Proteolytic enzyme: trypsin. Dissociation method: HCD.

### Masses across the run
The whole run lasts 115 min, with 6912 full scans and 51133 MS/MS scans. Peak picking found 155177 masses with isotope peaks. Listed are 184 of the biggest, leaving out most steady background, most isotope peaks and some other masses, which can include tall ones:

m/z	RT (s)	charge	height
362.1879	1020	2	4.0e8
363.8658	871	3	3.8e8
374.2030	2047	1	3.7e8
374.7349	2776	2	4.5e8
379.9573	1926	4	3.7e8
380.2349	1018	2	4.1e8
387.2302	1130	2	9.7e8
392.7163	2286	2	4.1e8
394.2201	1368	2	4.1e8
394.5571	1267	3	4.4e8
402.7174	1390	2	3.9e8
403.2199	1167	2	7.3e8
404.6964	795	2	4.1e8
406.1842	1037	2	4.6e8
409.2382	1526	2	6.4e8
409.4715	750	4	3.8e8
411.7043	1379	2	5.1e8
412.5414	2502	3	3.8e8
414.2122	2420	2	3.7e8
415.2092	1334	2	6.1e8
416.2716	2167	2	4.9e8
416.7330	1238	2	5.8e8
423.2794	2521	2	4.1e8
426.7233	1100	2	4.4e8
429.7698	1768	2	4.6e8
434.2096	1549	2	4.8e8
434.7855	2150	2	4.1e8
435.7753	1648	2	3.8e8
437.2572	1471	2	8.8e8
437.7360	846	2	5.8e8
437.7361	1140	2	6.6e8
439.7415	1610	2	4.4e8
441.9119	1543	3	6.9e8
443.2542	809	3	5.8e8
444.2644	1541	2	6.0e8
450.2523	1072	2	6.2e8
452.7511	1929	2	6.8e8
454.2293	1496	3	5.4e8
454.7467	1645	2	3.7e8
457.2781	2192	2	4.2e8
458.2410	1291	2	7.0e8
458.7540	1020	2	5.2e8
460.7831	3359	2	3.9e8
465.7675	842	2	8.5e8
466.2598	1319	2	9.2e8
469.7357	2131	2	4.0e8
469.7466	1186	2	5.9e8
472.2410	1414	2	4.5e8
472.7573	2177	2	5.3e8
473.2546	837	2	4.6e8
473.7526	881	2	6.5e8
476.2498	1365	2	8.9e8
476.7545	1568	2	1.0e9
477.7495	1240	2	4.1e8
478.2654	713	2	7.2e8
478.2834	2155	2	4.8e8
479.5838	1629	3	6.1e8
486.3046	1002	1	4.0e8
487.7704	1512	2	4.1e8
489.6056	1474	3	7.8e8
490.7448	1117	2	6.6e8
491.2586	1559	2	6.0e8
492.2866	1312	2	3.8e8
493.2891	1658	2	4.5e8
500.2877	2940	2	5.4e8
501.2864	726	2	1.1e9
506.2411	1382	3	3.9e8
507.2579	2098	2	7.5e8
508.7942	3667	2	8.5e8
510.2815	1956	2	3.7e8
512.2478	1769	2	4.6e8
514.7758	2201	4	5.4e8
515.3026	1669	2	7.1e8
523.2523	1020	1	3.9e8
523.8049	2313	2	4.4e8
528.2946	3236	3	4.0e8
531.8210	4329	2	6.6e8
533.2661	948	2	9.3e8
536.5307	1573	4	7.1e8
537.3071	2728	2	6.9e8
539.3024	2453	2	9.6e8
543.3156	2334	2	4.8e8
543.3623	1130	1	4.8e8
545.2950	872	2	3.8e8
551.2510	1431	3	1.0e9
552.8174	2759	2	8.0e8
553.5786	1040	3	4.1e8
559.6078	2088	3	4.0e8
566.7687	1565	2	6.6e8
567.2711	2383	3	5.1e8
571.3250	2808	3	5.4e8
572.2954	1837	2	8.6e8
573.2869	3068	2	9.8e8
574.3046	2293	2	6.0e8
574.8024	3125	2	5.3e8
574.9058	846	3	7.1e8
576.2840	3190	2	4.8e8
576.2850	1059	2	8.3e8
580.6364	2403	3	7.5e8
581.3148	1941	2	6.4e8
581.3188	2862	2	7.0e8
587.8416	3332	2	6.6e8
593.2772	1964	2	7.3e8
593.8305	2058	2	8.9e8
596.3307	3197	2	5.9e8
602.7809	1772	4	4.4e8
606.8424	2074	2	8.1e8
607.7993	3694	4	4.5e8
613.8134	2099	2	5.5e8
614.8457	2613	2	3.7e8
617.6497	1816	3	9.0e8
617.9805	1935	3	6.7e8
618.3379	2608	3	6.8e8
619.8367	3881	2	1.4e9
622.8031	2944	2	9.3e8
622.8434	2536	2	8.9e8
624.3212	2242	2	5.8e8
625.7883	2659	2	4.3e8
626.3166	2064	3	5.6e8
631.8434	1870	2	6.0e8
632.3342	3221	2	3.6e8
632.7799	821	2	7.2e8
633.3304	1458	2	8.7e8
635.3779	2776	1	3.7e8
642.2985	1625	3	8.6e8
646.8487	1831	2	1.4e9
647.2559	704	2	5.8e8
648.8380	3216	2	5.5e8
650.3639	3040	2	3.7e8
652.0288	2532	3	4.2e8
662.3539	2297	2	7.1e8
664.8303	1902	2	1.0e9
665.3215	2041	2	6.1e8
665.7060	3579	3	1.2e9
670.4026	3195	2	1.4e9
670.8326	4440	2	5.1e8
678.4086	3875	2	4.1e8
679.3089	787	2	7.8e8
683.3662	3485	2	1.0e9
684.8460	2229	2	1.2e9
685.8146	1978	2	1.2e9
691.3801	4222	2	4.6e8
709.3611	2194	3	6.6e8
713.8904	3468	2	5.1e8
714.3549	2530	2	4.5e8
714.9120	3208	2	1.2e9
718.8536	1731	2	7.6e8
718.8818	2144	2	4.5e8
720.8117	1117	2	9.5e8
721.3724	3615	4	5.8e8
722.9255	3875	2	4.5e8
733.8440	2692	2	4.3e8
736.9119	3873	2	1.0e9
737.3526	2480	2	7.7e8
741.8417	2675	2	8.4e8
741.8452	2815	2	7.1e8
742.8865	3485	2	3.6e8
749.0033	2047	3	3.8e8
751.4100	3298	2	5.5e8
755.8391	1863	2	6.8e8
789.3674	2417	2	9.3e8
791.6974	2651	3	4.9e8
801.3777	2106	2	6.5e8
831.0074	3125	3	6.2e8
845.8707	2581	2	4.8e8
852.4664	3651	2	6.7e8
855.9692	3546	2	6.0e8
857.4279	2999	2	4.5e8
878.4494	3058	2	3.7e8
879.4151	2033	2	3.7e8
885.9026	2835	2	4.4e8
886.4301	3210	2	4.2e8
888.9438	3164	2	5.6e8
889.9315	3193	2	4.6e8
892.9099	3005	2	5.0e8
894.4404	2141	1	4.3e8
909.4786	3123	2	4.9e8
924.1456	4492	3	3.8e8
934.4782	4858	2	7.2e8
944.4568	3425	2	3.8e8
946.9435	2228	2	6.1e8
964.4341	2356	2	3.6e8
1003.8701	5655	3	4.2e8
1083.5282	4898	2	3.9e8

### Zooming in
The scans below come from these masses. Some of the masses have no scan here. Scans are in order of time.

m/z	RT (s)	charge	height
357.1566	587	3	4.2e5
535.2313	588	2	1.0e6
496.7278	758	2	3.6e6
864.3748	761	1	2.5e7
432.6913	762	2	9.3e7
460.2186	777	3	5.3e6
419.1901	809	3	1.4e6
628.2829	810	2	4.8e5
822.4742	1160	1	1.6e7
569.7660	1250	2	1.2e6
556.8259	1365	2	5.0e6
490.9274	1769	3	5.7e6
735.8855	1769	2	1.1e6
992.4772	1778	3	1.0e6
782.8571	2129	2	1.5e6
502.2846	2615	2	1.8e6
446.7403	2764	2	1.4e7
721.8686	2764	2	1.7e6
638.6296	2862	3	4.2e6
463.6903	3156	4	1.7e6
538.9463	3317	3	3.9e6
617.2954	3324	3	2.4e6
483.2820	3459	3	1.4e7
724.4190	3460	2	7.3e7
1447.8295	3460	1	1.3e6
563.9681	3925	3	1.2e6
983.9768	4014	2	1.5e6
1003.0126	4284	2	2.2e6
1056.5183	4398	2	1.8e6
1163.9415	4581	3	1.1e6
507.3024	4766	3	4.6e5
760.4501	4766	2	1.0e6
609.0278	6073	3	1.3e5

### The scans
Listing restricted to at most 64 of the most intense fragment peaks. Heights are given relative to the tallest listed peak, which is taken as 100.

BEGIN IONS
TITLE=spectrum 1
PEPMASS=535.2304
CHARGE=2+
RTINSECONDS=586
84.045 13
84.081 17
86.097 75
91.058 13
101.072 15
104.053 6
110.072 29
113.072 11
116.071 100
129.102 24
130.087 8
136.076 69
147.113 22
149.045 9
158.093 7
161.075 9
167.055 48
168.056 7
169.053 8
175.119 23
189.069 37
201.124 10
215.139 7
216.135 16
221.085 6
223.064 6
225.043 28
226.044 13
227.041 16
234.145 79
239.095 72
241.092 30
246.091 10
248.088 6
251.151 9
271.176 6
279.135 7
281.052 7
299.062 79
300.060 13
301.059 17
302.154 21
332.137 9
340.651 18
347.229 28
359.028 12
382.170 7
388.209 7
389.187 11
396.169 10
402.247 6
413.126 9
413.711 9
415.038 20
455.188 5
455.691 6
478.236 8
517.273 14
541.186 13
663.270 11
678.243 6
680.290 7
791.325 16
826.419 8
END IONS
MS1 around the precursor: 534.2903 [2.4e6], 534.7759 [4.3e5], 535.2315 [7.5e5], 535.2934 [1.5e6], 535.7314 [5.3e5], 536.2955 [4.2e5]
Fragment assignments:
116.071: y1
86.097: imm(L/I)
136.076: imm(Y)
110.072: imm(H)
791.325: b6
101.072: imm(Q)
541.186: internal HC[+57.0215]DQ
84.045: imm(Q-17)
663.270: b5
396.169: b6^2
413.126: internal HC[+57.0215]D
332.137: b5^2
251.151: b2
388.209: b3
279.135: y2
Peptide: IHHC[+57.0215]DQYP, 98%

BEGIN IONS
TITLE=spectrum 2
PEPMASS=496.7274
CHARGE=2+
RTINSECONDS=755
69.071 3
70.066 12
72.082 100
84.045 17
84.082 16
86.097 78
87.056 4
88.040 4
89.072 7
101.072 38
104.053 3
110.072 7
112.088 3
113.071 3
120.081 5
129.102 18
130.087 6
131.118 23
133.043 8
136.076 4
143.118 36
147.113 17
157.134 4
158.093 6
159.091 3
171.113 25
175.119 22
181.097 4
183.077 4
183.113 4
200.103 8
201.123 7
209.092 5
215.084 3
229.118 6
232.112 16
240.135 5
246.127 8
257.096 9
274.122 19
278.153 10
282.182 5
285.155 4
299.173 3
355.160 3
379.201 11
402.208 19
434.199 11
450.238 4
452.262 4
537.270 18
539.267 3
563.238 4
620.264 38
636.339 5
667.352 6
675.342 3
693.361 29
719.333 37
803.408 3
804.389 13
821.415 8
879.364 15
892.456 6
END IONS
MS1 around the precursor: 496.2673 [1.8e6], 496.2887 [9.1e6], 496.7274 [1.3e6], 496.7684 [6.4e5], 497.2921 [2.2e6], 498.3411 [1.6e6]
Fragment assignments:
72.082: imm(V)
86.097: imm(L/I)
620.264: y6
719.333: y7
175.119: y1
274.122: b2
84.045: imm(E-18)
879.364: y8
434.199: y4
246.127: a2
133.043: imm(C(cam))
158.093: y1-17
209.092: y4-17^2
88.040: imm(D)
563.238: y5
112.088: imm(R-17)
Peptide: IC[+57.0215]VGESGDR, 99%

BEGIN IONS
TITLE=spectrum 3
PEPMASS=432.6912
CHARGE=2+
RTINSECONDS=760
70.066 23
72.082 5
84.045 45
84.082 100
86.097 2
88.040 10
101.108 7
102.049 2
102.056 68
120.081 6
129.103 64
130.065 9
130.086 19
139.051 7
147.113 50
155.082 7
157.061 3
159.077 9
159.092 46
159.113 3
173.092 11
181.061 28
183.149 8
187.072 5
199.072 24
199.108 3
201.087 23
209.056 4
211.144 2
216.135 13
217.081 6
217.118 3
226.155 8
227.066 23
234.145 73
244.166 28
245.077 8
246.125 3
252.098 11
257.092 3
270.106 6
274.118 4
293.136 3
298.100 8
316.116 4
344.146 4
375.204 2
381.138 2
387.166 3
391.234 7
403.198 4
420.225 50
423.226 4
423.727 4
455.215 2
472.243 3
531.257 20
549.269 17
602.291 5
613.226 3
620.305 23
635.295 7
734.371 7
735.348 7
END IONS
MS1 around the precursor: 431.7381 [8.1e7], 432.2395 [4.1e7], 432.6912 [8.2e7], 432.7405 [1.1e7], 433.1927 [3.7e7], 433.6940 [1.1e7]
Fragment assignments:
84.082: imm(K-17)
234.145: y2
102.056: a1
129.103: y1-18
420.225: y3
147.113: y1
159.092: imm(W)
84.045: imm(E-18)
620.305: y5
201.087: internal AE
227.066: b2-18
531.257: y4-18
130.086: y1-17
549.269: y4
216.135: y2-18
173.092: internal AE-28
88.040: imm(D)
159.077: internal DA-28
245.077: b2
298.100: b3-18
101.108: imm(K)
217.081: a2
602.291: y5-18
187.072: internal DA
403.198: y3-17
274.118: internal WS
316.116: b3
613.226: b5-18
387.166: internal AEW
246.125: internal WS-28
217.118: y2-17
Peptide: EDAEWSK, 99%

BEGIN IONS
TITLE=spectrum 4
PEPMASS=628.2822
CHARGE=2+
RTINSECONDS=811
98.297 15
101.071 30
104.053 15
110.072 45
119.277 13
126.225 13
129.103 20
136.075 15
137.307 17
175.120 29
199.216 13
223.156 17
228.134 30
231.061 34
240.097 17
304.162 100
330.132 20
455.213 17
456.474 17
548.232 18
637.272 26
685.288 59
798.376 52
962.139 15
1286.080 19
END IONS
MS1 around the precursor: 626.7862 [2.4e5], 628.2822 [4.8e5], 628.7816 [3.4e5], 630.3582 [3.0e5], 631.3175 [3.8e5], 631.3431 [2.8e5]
Fragment assignments:
304.162: y2
685.288: y5
798.376: y6
110.072: imm(H)
231.061: b2
101.071: imm(Q)
228.134: internal VQ
175.120: y1
330.132: b3
548.232: y4
455.213: y7-17^2
Peptide: DDVQLHEDER, 99%

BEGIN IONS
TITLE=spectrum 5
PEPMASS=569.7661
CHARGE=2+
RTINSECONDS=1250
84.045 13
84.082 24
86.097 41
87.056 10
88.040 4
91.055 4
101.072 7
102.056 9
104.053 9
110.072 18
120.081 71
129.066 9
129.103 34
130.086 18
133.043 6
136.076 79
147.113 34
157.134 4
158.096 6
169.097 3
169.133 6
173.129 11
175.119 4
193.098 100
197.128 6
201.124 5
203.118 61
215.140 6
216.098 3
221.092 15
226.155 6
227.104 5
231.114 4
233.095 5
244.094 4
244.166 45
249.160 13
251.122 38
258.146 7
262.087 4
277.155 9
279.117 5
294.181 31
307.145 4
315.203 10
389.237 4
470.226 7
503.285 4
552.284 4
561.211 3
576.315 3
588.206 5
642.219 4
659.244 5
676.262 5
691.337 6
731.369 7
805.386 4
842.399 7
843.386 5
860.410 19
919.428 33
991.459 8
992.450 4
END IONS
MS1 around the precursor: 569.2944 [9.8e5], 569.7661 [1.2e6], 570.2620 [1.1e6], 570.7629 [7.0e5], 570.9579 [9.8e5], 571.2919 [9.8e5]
Fragment assignments:
120.081: imm(F)
86.097: imm(L/I)
251.122: a2
147.113: y1
129.103: y1-18
84.082: imm(K-17)
860.410: y7
130.086: y1-17
84.045: imm(E-18)
87.056: imm(N)
104.053: imm(M)
102.056: imm(E)
991.459: y8
842.399: y7-18
258.146: y2-18
731.369: y6
843.386: y7-17
279.117: b2
503.285: y4
389.237: y3
Peptide: FMENNNLEK, 99%

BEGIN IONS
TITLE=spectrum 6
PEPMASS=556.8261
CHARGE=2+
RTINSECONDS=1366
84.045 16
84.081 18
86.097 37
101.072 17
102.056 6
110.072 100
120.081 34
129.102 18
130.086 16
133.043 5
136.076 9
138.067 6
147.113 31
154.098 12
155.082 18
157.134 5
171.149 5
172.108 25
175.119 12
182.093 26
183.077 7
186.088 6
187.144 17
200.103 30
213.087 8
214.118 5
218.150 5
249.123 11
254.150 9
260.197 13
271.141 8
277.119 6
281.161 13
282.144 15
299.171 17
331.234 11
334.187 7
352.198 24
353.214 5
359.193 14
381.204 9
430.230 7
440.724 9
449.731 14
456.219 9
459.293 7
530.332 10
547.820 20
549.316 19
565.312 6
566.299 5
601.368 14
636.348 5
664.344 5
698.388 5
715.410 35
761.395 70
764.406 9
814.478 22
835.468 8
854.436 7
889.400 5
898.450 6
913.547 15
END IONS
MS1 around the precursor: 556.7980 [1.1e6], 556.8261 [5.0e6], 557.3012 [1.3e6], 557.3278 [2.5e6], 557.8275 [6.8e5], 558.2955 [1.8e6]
Fragment assignments:
86.097: imm(L/I)
715.410: y7
147.113: y1
200.103: b2
182.093: b2-18
172.108: a2
814.478: y8
547.820: p-18^2
129.102: y1-18
84.081: imm(K-17)
101.072: a1
299.171: b3
84.045: imm(Q-17)
130.086: y1-17
913.547: y9
282.144: b3-17
601.368: y6
281.161: b3-18
260.197: y2
331.234: y3
530.332: y5
764.406: b8-18
271.141: internal AAQ
183.077: b2-17
459.293: y4
565.312: b6-18
186.088: internal NA
698.388: y7-17
214.118: internal VN
636.348: b7-18
566.299: b6-17
Peptide: QAVVNAAQAIK, 99%

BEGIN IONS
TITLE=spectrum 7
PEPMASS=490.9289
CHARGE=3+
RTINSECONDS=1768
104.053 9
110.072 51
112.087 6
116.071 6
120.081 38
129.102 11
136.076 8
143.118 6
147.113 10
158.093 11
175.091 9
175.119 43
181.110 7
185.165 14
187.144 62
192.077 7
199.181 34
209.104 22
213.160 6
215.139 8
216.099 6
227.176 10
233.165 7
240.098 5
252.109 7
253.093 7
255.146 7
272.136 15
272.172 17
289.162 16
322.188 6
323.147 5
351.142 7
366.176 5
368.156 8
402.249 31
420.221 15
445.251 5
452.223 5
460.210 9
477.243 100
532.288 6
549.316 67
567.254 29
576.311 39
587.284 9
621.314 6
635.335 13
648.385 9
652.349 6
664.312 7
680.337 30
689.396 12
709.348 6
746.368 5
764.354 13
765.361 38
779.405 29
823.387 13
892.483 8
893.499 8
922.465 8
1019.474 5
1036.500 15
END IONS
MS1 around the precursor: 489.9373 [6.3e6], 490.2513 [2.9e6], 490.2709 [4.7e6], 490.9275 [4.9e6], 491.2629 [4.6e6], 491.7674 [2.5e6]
Fragment assignments:
549.316: b5
110.072: imm(H)
175.119: y1
120.081: imm(F)
199.181: a2
402.249: y3
289.162: y2
1036.500: y8
272.136: y2-17
823.387: b7
158.093: y1-17
227.176: b2
648.385: y5
587.284: y9^2
922.465: b8
112.087: imm(R-17)
532.288: b5-17
322.188: internal LAH
709.348: b6
323.147: internal AHN
1019.474: y8-17
Peptide: ILAHNC[+57.0215]NVFINR, 99%
Probably co-isolated: SQVHDIVLVGGSTR (3+), giving b2 216.099, y4 420.221, b4 452.223, y5 477.243, b5 567.254, y6 576.311, b6 680.337, y7 689.396, b7 779.405

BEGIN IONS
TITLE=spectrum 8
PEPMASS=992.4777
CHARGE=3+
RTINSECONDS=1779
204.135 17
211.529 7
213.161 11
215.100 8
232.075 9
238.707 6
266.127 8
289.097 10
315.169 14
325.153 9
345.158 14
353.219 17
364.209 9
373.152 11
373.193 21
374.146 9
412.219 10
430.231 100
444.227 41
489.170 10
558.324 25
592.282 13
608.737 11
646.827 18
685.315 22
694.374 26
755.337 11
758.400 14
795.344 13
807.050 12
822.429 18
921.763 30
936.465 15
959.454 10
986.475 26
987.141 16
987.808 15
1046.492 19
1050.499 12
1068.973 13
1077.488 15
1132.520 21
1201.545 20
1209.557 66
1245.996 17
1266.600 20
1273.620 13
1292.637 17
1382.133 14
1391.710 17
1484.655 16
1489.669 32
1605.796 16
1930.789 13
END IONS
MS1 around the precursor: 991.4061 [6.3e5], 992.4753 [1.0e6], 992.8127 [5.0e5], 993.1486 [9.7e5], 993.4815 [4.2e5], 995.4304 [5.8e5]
Fragment assignments:
430.231: y4
1209.557: y22^2
444.227: b4
986.475: p-17^3
694.374: b6
558.324: y5
685.315: y12^2
1132.520: y21-17^2
373.193: b3
1046.492: y9
822.429: b7
646.827: b12^2
1292.637: b12
1391.710: b13
204.135: y2
1605.796: b15
1484.655: y13
936.465: b8
345.158: internal IC[+57.0215]A
315.169: y3-18
758.400: y7
592.282: y10^2
1050.499: b10
213.161: b2
412.219: y4-18
289.097: internal C[+57.0215]Q
232.075: internal C[+57.0215]A
Peptide: VIC[+57.0215]AIHQNGGLEVVDEGHC[+57.0215]QAEKPEGK as its M+1 isotope, 99%

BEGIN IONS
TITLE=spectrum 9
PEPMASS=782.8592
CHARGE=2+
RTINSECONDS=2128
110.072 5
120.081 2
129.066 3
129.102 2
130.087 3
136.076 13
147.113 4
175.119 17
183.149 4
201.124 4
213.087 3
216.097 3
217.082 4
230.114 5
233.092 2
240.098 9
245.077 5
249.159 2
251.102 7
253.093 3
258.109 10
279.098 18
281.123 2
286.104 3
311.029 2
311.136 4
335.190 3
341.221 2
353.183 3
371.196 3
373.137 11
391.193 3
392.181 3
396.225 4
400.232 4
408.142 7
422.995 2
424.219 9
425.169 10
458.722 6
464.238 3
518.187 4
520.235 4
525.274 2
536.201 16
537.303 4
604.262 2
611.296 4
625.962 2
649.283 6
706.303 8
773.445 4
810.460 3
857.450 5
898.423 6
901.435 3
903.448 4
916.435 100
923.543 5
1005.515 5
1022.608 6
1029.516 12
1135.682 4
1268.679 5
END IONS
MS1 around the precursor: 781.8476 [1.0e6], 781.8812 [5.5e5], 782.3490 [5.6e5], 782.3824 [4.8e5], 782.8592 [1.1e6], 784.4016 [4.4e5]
Fragment assignments:
916.435: b8
279.098: b2
175.119: y1
536.201: b4
136.076: imm(Y)
1029.516: y9
373.137: internal DEQ
258.109: internal EQ
240.098: internal EQ-18
706.303: y6
408.142: b3
251.102: a2
898.423: b8-18
649.283: b5
458.722: y8^2
245.077: internal DE
230.114: internal EQ-28
518.187: b4-18
217.082: internal TD
520.235: y4
391.193: y3
Peptide: YDEQIPIGEETDR, 99%

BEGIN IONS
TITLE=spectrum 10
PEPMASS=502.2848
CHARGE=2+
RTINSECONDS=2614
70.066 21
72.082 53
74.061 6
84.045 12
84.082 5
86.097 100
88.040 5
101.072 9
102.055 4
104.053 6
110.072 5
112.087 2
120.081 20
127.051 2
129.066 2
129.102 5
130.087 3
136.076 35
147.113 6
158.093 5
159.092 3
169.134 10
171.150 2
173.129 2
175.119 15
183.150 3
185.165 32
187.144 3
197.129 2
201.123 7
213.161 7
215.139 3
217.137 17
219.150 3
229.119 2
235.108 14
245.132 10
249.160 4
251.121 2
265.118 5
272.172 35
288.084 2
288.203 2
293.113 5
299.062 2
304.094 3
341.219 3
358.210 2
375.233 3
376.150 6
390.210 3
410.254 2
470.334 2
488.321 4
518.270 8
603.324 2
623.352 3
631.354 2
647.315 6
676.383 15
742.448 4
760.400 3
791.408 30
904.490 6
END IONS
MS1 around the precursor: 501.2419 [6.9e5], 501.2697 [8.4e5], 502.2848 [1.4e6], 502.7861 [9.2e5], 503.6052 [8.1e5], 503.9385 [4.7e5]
Fragment assignments:
86.097: imm(L/I)
72.082: imm(V)
185.165: a2
791.408: y7
217.137: internal ML-28
175.119: y1
676.383: y6
245.132: internal ML
213.161: b2
201.123: internal TV
74.061: imm(T)
904.490: y8
104.053: imm(M)
88.040: imm(D)
158.093: y1-17
488.321: y4
304.094: internal DGM
375.233: y3
215.139: internal LT
187.144: internal LT-28
112.087: imm(R-17)
358.210: y3-17
197.129: internal LT-18
229.119: internal LD
173.129: internal TV-28
Peptide: VLDGMLTVR, 99%

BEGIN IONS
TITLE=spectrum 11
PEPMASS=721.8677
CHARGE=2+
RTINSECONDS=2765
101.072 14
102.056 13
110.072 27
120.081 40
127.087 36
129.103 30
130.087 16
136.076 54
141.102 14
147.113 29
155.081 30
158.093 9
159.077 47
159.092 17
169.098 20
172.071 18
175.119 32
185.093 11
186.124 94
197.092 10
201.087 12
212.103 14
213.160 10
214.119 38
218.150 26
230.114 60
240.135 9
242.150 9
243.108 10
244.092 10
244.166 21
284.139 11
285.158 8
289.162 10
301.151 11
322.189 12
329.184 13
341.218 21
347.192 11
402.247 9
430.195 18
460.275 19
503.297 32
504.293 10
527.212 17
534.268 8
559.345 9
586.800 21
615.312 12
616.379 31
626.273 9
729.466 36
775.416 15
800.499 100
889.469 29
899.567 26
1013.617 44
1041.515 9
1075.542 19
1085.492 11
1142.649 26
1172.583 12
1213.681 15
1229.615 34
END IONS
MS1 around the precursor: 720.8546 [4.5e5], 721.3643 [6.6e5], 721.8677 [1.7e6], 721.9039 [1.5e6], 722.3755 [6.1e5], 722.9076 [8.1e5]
Fragment assignments:
186.124: a2
214.119: b2
1229.615: y11
129.103: y1-18
147.113: y1
889.469: y8
218.150: y2
586.800: y10^2
460.275: y4
1075.542: y9
430.195: internal NSEV
159.092: imm(W)
130.087: y1-17
775.416: y7
102.056: imm(E)
329.184: y3-18
1172.583: y10
615.312: y11^2
347.192: y3
197.092: b2-17
559.345: y5
Peptide: NVGPWNSEVLEAK, 99%

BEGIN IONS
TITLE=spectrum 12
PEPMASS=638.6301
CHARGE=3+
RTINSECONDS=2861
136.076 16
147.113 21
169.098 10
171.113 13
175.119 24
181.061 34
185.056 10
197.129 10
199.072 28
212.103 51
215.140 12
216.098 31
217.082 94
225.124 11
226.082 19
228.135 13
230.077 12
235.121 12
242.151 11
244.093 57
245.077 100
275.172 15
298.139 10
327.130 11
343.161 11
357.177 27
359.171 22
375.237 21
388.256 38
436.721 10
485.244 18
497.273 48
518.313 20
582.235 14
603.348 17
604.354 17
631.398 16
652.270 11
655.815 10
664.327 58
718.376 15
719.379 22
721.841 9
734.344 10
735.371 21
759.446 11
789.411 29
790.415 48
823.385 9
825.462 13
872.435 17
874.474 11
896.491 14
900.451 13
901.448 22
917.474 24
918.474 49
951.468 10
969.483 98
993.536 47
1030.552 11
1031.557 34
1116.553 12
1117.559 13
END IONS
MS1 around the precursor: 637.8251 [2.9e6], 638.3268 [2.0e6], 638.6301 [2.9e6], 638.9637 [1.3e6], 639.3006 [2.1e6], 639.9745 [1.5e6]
Fragment assignments:
245.077: b2
969.483: y9
217.082: a2
664.327: y12^2
388.256: y4
359.171: internal PNF
147.113: y1
735.371: y7
485.244: y9^2
872.435: y8
275.172: y3
582.235: internal PHTMD
1117.559: y10 isotope
1116.553: y10
242.151: internal LGA
327.130: internal NDP
343.161: internal LND
655.815: y12-17^2
436.721: y8^2
951.468: y9-18
721.841: y13^2
Peptide: DELNDPNFPHTMDLGAK, 99%
Probably co-isolated: NELQADIDSLR (2+), giving y1 175.119, b2 244.093, b3 357.177, y3 375.237, y5 603.348, y6 718.376, y7 789.411, y8 917.474, y9 1030.552

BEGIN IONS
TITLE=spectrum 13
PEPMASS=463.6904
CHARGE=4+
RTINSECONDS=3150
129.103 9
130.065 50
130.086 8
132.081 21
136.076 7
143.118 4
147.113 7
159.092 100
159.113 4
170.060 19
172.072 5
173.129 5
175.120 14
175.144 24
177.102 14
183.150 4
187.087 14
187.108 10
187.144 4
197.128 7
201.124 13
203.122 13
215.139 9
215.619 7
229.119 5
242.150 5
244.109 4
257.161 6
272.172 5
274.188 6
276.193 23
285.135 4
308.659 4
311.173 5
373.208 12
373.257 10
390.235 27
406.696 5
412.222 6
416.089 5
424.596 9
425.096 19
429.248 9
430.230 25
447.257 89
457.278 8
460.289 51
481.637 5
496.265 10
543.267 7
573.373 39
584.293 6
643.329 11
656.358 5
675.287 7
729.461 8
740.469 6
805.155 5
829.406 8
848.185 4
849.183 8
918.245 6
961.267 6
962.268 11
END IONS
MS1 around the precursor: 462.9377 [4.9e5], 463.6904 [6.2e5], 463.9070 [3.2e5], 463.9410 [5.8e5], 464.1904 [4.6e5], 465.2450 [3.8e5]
Fragment assignments: no assignments
Peptide: no reliable match

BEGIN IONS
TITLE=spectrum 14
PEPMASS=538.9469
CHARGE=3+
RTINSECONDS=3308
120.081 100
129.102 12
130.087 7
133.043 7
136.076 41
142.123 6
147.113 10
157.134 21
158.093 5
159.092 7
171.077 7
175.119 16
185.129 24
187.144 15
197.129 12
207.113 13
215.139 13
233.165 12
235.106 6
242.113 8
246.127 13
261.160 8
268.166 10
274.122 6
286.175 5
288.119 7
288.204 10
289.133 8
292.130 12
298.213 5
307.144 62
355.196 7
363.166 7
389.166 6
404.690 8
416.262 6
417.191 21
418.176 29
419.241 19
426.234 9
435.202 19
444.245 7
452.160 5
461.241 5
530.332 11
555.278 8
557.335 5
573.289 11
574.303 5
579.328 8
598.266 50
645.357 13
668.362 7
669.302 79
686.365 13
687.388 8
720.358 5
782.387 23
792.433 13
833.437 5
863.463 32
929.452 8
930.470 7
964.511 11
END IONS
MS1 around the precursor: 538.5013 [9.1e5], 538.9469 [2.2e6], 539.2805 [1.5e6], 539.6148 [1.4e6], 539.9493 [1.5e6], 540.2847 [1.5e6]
Fragment assignments:
120.081: imm(F)
669.302: y5
307.144: y2
598.266: y4
136.076: imm(Y)
418.176: y3-17
185.129: b2
782.387: y6
157.134: a2
417.191: y3-18
435.202: y3
187.144: internal LT-28
215.139: internal LT
207.113: internal AY-28
197.129: internal LT-18
233.165: internal FL-28
129.102: y1-18
292.130: internal YQ
268.166: internal ALT-18
147.113: y1
929.452: y7
289.133: y2-18
261.160: internal FL
130.087: y1-17
668.362: b7-18
288.119: internal SAE
133.043: imm(C(cam))
363.166: internal AYQ
235.106: internal AY
389.166: internal TSAE
557.335: b6
833.437: b8
461.241: internal AEFL
286.175: internal ALT
298.213: b3
452.160: internal YQC[+57.0215]
Peptide: IALTSAEFLAYQC[+57.0215]K, 99%

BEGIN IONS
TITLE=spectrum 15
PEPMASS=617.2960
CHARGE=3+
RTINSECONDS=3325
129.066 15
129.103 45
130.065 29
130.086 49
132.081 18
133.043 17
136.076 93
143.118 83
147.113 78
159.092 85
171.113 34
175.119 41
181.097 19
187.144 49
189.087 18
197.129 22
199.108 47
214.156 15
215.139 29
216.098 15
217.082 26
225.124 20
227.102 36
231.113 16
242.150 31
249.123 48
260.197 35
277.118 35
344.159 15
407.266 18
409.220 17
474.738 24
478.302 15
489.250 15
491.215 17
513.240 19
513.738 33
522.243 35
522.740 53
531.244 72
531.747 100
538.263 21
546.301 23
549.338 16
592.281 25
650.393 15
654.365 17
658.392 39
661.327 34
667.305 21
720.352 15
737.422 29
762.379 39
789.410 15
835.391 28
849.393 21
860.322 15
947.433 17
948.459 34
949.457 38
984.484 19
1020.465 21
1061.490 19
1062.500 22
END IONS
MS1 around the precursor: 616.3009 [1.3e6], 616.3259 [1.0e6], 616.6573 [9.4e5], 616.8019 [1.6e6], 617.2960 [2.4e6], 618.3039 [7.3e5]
Fragment assignments:
136.076: imm(Y)
147.113: y1
130.086: y1-17
249.123: a2
129.103: y1-18
277.118: b2
260.197: y2
737.422: y7
984.484: y9
407.266: y3
133.043: imm(C(cam))
491.215: internal PTYE
549.338: y5
478.302: y4
650.393: y6
Peptide: EFVPTYESC[+57.0215]STAAFLK, 99%

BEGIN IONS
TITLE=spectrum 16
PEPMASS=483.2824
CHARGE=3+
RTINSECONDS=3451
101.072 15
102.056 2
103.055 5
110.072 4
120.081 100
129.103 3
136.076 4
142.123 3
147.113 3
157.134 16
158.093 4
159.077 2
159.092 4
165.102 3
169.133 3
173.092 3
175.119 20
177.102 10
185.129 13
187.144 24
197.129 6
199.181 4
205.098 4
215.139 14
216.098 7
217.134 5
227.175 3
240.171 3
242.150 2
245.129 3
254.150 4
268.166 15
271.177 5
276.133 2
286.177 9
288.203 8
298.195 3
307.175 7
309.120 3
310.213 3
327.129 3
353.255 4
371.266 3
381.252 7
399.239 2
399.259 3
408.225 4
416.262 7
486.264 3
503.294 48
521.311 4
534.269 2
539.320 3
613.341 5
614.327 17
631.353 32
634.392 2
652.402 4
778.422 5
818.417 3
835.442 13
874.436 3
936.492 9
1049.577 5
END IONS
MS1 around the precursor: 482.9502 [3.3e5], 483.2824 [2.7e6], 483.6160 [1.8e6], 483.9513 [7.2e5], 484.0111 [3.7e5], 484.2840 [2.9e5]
Fragment assignments:
120.081: imm(F)
503.294: y4
631.353: y5
187.144: internal TI-28
175.119: y1
614.327: y5-17
157.134: a2
101.072: imm(Q)
268.166: b3-18
215.139: internal TI
185.129: b2
835.442: y7
177.102: internal GF-28
286.177: b3
936.492: y8
288.203: y2
381.252: b4-18
416.262: y3
307.175: y5-18^2
216.098: internal QS
197.129: internal TI-18
778.422: y6
1049.577: y9
271.177: y2-17
613.341: y5-18
652.402: b7-18
199.181: internal IL-28
205.098: internal GF
158.093: y1-17
371.266: a4
486.264: y4-17
173.092: internal AT
399.259: b4
227.175: internal IL
818.417: y7-17
159.077: internal TG
276.133: internal FQ
399.239: y3-17
242.150: internal QI
Peptide: LATILTGFQSQIR, 99%

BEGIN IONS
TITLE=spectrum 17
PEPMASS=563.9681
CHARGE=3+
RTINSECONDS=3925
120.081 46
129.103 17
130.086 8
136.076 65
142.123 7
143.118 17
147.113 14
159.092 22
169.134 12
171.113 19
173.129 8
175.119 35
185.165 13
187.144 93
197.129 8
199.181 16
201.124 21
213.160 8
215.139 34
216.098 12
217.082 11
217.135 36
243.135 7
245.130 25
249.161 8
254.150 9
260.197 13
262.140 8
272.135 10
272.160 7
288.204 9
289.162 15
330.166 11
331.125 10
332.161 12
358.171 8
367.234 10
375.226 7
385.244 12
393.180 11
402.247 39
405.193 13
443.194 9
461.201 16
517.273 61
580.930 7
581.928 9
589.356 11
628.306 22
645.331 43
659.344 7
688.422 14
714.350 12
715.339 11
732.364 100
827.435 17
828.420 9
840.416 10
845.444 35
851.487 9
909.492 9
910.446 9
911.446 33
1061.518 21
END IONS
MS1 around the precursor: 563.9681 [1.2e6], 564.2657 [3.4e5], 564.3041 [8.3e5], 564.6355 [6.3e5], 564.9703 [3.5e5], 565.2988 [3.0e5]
Fragment assignments:
732.364: y6
187.144: internal LT-28
517.273: y4
120.081: imm(F)
645.331: y5
402.247: y3
217.135: internal PF-28
845.444: b8
175.119: y1
215.139: internal LT
245.130: internal PF
628.306: y5-17
201.124: internal LS
1061.518: y9
171.113: b2
827.435: b8-18
143.118: a2
461.201: internal PFSE
289.162: y2
332.161: internal PFS
385.244: b4
216.098: internal SQ
714.350: y6-18
217.082: internal SE
330.166: internal SEL
715.339: y6-17
331.125: internal SQD
367.234: b4-18
272.135: y2-17
254.150: internal GLT-18
828.420: y7-17
358.171: y6-17^2
173.129: internal LS-28
197.129: internal LT-18
272.160: internal GLT
243.135: internal EL
Peptide: LGLTPFSELSQDINR, 98%

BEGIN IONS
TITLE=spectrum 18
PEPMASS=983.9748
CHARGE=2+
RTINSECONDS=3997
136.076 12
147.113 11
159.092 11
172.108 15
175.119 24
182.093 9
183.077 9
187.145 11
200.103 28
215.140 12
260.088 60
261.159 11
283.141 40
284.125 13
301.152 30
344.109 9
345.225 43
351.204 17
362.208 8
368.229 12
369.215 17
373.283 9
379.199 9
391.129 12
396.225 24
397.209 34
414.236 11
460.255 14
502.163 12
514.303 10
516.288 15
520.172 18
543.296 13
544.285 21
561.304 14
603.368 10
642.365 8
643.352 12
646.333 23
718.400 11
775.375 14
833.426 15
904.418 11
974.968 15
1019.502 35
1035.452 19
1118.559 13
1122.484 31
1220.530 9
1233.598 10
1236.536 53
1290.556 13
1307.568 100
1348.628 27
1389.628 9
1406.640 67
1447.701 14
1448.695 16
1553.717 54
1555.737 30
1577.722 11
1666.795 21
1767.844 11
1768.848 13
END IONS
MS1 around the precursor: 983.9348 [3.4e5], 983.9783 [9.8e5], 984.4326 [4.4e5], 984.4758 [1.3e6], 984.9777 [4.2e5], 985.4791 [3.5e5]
Fragment assignments:
1307.568: y11
1406.640: y12
1553.717: y13
1236.536: y10
345.225: y3
283.141: b3-18
397.209: b4-17
1122.484: y9
301.152: b3
200.103: b2
175.119: y1
396.225: b4-18
646.333: y5
1666.795: y14
1035.452: y8
974.968: p-18^2
172.108: a2
775.375: y6
561.304: b5
460.255: y4
284.125: b3-17
1768.848: y15 isotope
543.296: b5-18
1290.556: y11-17
643.352: b6-17
215.140: internal TL
187.145: internal TL-28
159.092: imm(W)
904.418: y7
414.236: b4
261.159: internal LF
1767.844: y15
182.093: b2-18
183.077: b2-17
642.365: b6-18
362.208: internal TLF
Peptide: QATLFVANSMEEWDAVR, 99%

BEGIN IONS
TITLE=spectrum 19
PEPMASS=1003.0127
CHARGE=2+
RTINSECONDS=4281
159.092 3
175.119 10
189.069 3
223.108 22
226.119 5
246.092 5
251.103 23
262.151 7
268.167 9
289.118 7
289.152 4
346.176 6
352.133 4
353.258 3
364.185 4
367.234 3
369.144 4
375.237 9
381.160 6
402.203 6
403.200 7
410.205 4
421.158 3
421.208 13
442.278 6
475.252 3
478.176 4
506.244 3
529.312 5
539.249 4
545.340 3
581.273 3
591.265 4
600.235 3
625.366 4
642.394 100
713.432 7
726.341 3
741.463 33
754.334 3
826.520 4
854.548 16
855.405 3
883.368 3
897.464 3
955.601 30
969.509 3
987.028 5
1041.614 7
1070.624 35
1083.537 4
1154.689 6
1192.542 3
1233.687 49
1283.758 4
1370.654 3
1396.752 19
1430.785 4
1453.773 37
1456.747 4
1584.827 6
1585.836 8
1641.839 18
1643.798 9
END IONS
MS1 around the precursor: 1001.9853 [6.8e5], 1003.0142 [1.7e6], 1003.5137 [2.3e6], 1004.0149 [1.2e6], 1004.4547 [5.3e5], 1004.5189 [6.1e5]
Fragment assignments:
642.394: y6
1233.687: y11
1453.773: y13
1070.624: y10
741.463: y7
955.601: y9
251.103: b2
223.108: a2
1396.752: y12
1641.839: y15
854.548: y8
421.208: b4
175.119: y1
375.237: y3
268.167: internal VPA
1585.836: y14 isotope
262.151: y2
403.200: b4-18
1584.827: y14
346.176: b3-18
246.092: internal GMG
625.366: y6-17
591.265: b6-18
352.133: internal MGY
364.185: b3
754.334: b7-18
189.069: internal GM
545.340: y5
367.234: internal VPAV
Peptide: SYIGMGYYDTIVPAVISR, 99%

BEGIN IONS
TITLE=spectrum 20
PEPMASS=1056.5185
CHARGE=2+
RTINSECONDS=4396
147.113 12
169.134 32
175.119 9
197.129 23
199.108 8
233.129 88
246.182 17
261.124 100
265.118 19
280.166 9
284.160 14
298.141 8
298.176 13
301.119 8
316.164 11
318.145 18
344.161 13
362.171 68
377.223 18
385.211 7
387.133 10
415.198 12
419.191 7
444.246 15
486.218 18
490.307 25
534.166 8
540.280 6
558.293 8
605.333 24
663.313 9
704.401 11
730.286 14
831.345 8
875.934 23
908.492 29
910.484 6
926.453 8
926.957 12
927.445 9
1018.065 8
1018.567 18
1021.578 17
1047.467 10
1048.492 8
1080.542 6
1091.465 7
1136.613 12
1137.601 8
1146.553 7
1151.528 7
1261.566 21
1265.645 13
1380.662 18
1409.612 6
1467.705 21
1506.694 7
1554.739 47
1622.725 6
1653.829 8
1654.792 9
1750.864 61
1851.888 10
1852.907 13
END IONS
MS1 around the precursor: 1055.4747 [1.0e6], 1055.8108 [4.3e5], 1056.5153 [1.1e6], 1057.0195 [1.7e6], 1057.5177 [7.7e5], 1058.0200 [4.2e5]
Fragment assignments:
261.124: b2
233.129: a2
362.171: b3
1750.864: y16
1554.739: y14
169.134: internal PV-28
908.492: y8
490.307: y4
605.333: y5
875.934: y16^2
197.129: internal PV
1261.566: b12
1467.705: y13
265.118: internal YT
486.218: internal PVSSD
1380.662: y12
377.223: y3
1021.578: y9
246.182: y2
284.160: internal PVS
1265.645: y11
298.176: internal TPV
344.161: b3-18
926.957: y17^2 isotope
1136.613: y10
147.113: y1
704.401: y6
280.166: internal TPV-18
926.453: y17^2
199.108: internal TP
558.293: b5
1091.465: b10
385.211: internal TPVS
419.191: internal GFVD
1622.725: b15
540.280: b5-18
Peptide: PYTPVSSDEDLGFVDLMVK, 99%

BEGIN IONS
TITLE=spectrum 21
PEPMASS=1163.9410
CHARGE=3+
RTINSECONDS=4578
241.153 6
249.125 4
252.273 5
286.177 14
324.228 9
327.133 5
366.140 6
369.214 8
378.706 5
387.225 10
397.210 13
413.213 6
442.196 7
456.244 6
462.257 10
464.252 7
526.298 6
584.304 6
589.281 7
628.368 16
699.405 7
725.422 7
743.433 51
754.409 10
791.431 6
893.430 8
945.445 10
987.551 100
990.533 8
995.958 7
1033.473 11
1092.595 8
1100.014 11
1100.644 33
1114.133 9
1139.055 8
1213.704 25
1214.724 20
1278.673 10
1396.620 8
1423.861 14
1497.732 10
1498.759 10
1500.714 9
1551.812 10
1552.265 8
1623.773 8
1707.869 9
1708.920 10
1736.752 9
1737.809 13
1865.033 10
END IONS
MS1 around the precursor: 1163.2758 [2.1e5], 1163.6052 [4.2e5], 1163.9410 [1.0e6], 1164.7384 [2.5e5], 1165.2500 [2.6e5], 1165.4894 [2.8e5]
Fragment assignments:
987.551: y9
743.433: y7
1100.644: y10
628.368: y6-18
1423.861: y13
286.177: b3
397.210: internal PAID
1865.033: y17
1498.759: y27-18^2
462.257: y4
387.225: b4
324.228: internal PII
369.214: b4-18
1623.773: b15
725.422: y7-18
442.196: internal PTEN
584.304: b6-18
456.244: b5-18
Peptide: SVVTSQENDDAVQHLPTENPIILPFPAIDLSK as its M+2 isotope, 70% / SVVTSQENDDAVQHLPTEN[+0.9840]PIILPFPAIDLSK as its M+1 isotope, 5% / SVVTSQEN[+0.9840]DDAVQHLPTENPIILPFPAIDLSK as its M+1 isotope, 5%

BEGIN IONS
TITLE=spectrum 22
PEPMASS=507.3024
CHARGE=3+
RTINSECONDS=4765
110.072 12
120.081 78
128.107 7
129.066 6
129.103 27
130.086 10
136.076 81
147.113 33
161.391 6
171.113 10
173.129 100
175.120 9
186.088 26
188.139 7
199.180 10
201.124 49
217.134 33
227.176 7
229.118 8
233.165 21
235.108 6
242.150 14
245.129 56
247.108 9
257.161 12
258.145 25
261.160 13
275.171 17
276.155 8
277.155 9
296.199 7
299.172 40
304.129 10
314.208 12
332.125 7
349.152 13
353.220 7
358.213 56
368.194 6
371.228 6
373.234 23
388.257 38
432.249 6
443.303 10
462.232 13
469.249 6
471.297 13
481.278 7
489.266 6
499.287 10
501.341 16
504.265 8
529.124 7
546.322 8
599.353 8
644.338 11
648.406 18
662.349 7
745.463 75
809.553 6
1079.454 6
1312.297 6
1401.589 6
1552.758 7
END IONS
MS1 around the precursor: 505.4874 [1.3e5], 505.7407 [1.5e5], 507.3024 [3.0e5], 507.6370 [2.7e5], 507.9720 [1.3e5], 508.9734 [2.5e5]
Fragment assignments:
173.129: a2
136.076: imm(Y)
120.081: imm(F)
745.463: y6
245.129: internal PF
358.213: internal LPF
201.124: b2
299.172: internal IGQ
388.257: y3
147.113: y1
217.134: internal PF-28
129.103: y1-18
186.088: internal GQ
258.145: y2-17
373.234: y6^2
233.165: internal FI-28
648.406: y5
275.171: y2
501.341: y4
242.150: internal LQ
261.160: internal FI
471.297: internal LPFI
349.152: internal GQY
462.232: internal IGQY
257.161: y2-18
314.208: b3
644.338: b6-18
499.287: b5
199.180: internal II-28
130.086: y1-17
171.113: internal IG
277.155: internal YL
599.353: internal PFILQ
227.176: internal II
296.199: b3-18
353.220: b4-18
662.349: b6
481.278: b5-18
371.228: b4
Peptide: SIIGQYLPFILQK, 99%

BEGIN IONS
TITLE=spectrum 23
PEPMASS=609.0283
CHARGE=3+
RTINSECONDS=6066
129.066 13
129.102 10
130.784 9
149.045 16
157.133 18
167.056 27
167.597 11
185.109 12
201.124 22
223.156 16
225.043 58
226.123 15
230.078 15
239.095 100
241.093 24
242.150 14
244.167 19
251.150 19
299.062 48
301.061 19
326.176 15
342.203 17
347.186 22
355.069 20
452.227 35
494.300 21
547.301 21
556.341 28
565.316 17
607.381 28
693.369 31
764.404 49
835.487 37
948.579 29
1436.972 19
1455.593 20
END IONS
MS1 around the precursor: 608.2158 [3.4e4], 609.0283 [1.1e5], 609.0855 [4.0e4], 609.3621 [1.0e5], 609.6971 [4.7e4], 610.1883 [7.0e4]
Fragment assignments:
764.404: b7
835.487: y7
452.227: b4
693.369: b6
948.579: y8
607.381: y5
347.186: b6^2
547.301: b5-18
494.300: y4
251.150: b2
342.203: internal ILD
565.316: b5
223.156: a2
129.102: y1-18
Peptide: HLNSLQAILDIISFIK, 99%

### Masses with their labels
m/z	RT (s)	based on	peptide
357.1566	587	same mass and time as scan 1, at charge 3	IHHC[+57.0215]DQYP
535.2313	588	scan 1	IHHC[+57.0215]DQYP
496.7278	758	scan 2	IC[+57.0215]VGESGDR
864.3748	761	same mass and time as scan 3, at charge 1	EDAEWSK
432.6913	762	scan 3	EDAEWSK
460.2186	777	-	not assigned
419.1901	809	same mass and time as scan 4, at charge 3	DDVQLHEDER
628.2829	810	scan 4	DDVQLHEDER
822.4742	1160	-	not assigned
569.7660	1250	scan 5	FMENNNLEK
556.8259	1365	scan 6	QAVVNAAQAIK
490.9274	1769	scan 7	ILAHNC[+57.0215]NVFINR
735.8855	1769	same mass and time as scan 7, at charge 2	ILAHNC[+57.0215]NVFINR
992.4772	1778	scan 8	VIC[+57.0215]AIHQNGGLEVVDEGHC[+57.0215]QAEKPEGK as its M+1 isotope
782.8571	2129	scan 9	YDEQIPIGEETDR
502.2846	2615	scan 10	VLDGMLTVR
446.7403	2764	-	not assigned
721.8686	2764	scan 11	NVGPWNSEVLEAK
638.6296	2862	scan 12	DELNDPNFPHTMDLGAK
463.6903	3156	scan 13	not assigned
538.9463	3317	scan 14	IALTSAEFLAYQC[+57.0215]K
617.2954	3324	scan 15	EFVPTYESC[+57.0215]STAAFLK
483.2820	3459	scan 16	LATILTGFQSQIR
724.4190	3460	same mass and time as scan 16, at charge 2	LATILTGFQSQIR
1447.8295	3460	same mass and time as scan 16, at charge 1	LATILTGFQSQIR
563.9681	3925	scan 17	LGLTPFSELSQDINR
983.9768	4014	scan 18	QATLFVANSMEEWDAVR
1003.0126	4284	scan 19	SYIGMGYYDTIVPAVISR
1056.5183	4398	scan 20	PYTPVSSDEDLGFVDLMVK
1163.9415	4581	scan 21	SVVTSQENDDAVQHLPTENPIILPFPAIDLSK as its M+2 isotope (uncertain)
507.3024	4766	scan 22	SIIGQYLPFILQK
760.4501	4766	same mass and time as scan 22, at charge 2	SIIGQYLPFILQK
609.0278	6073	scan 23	HLNSLQAILDIISFIK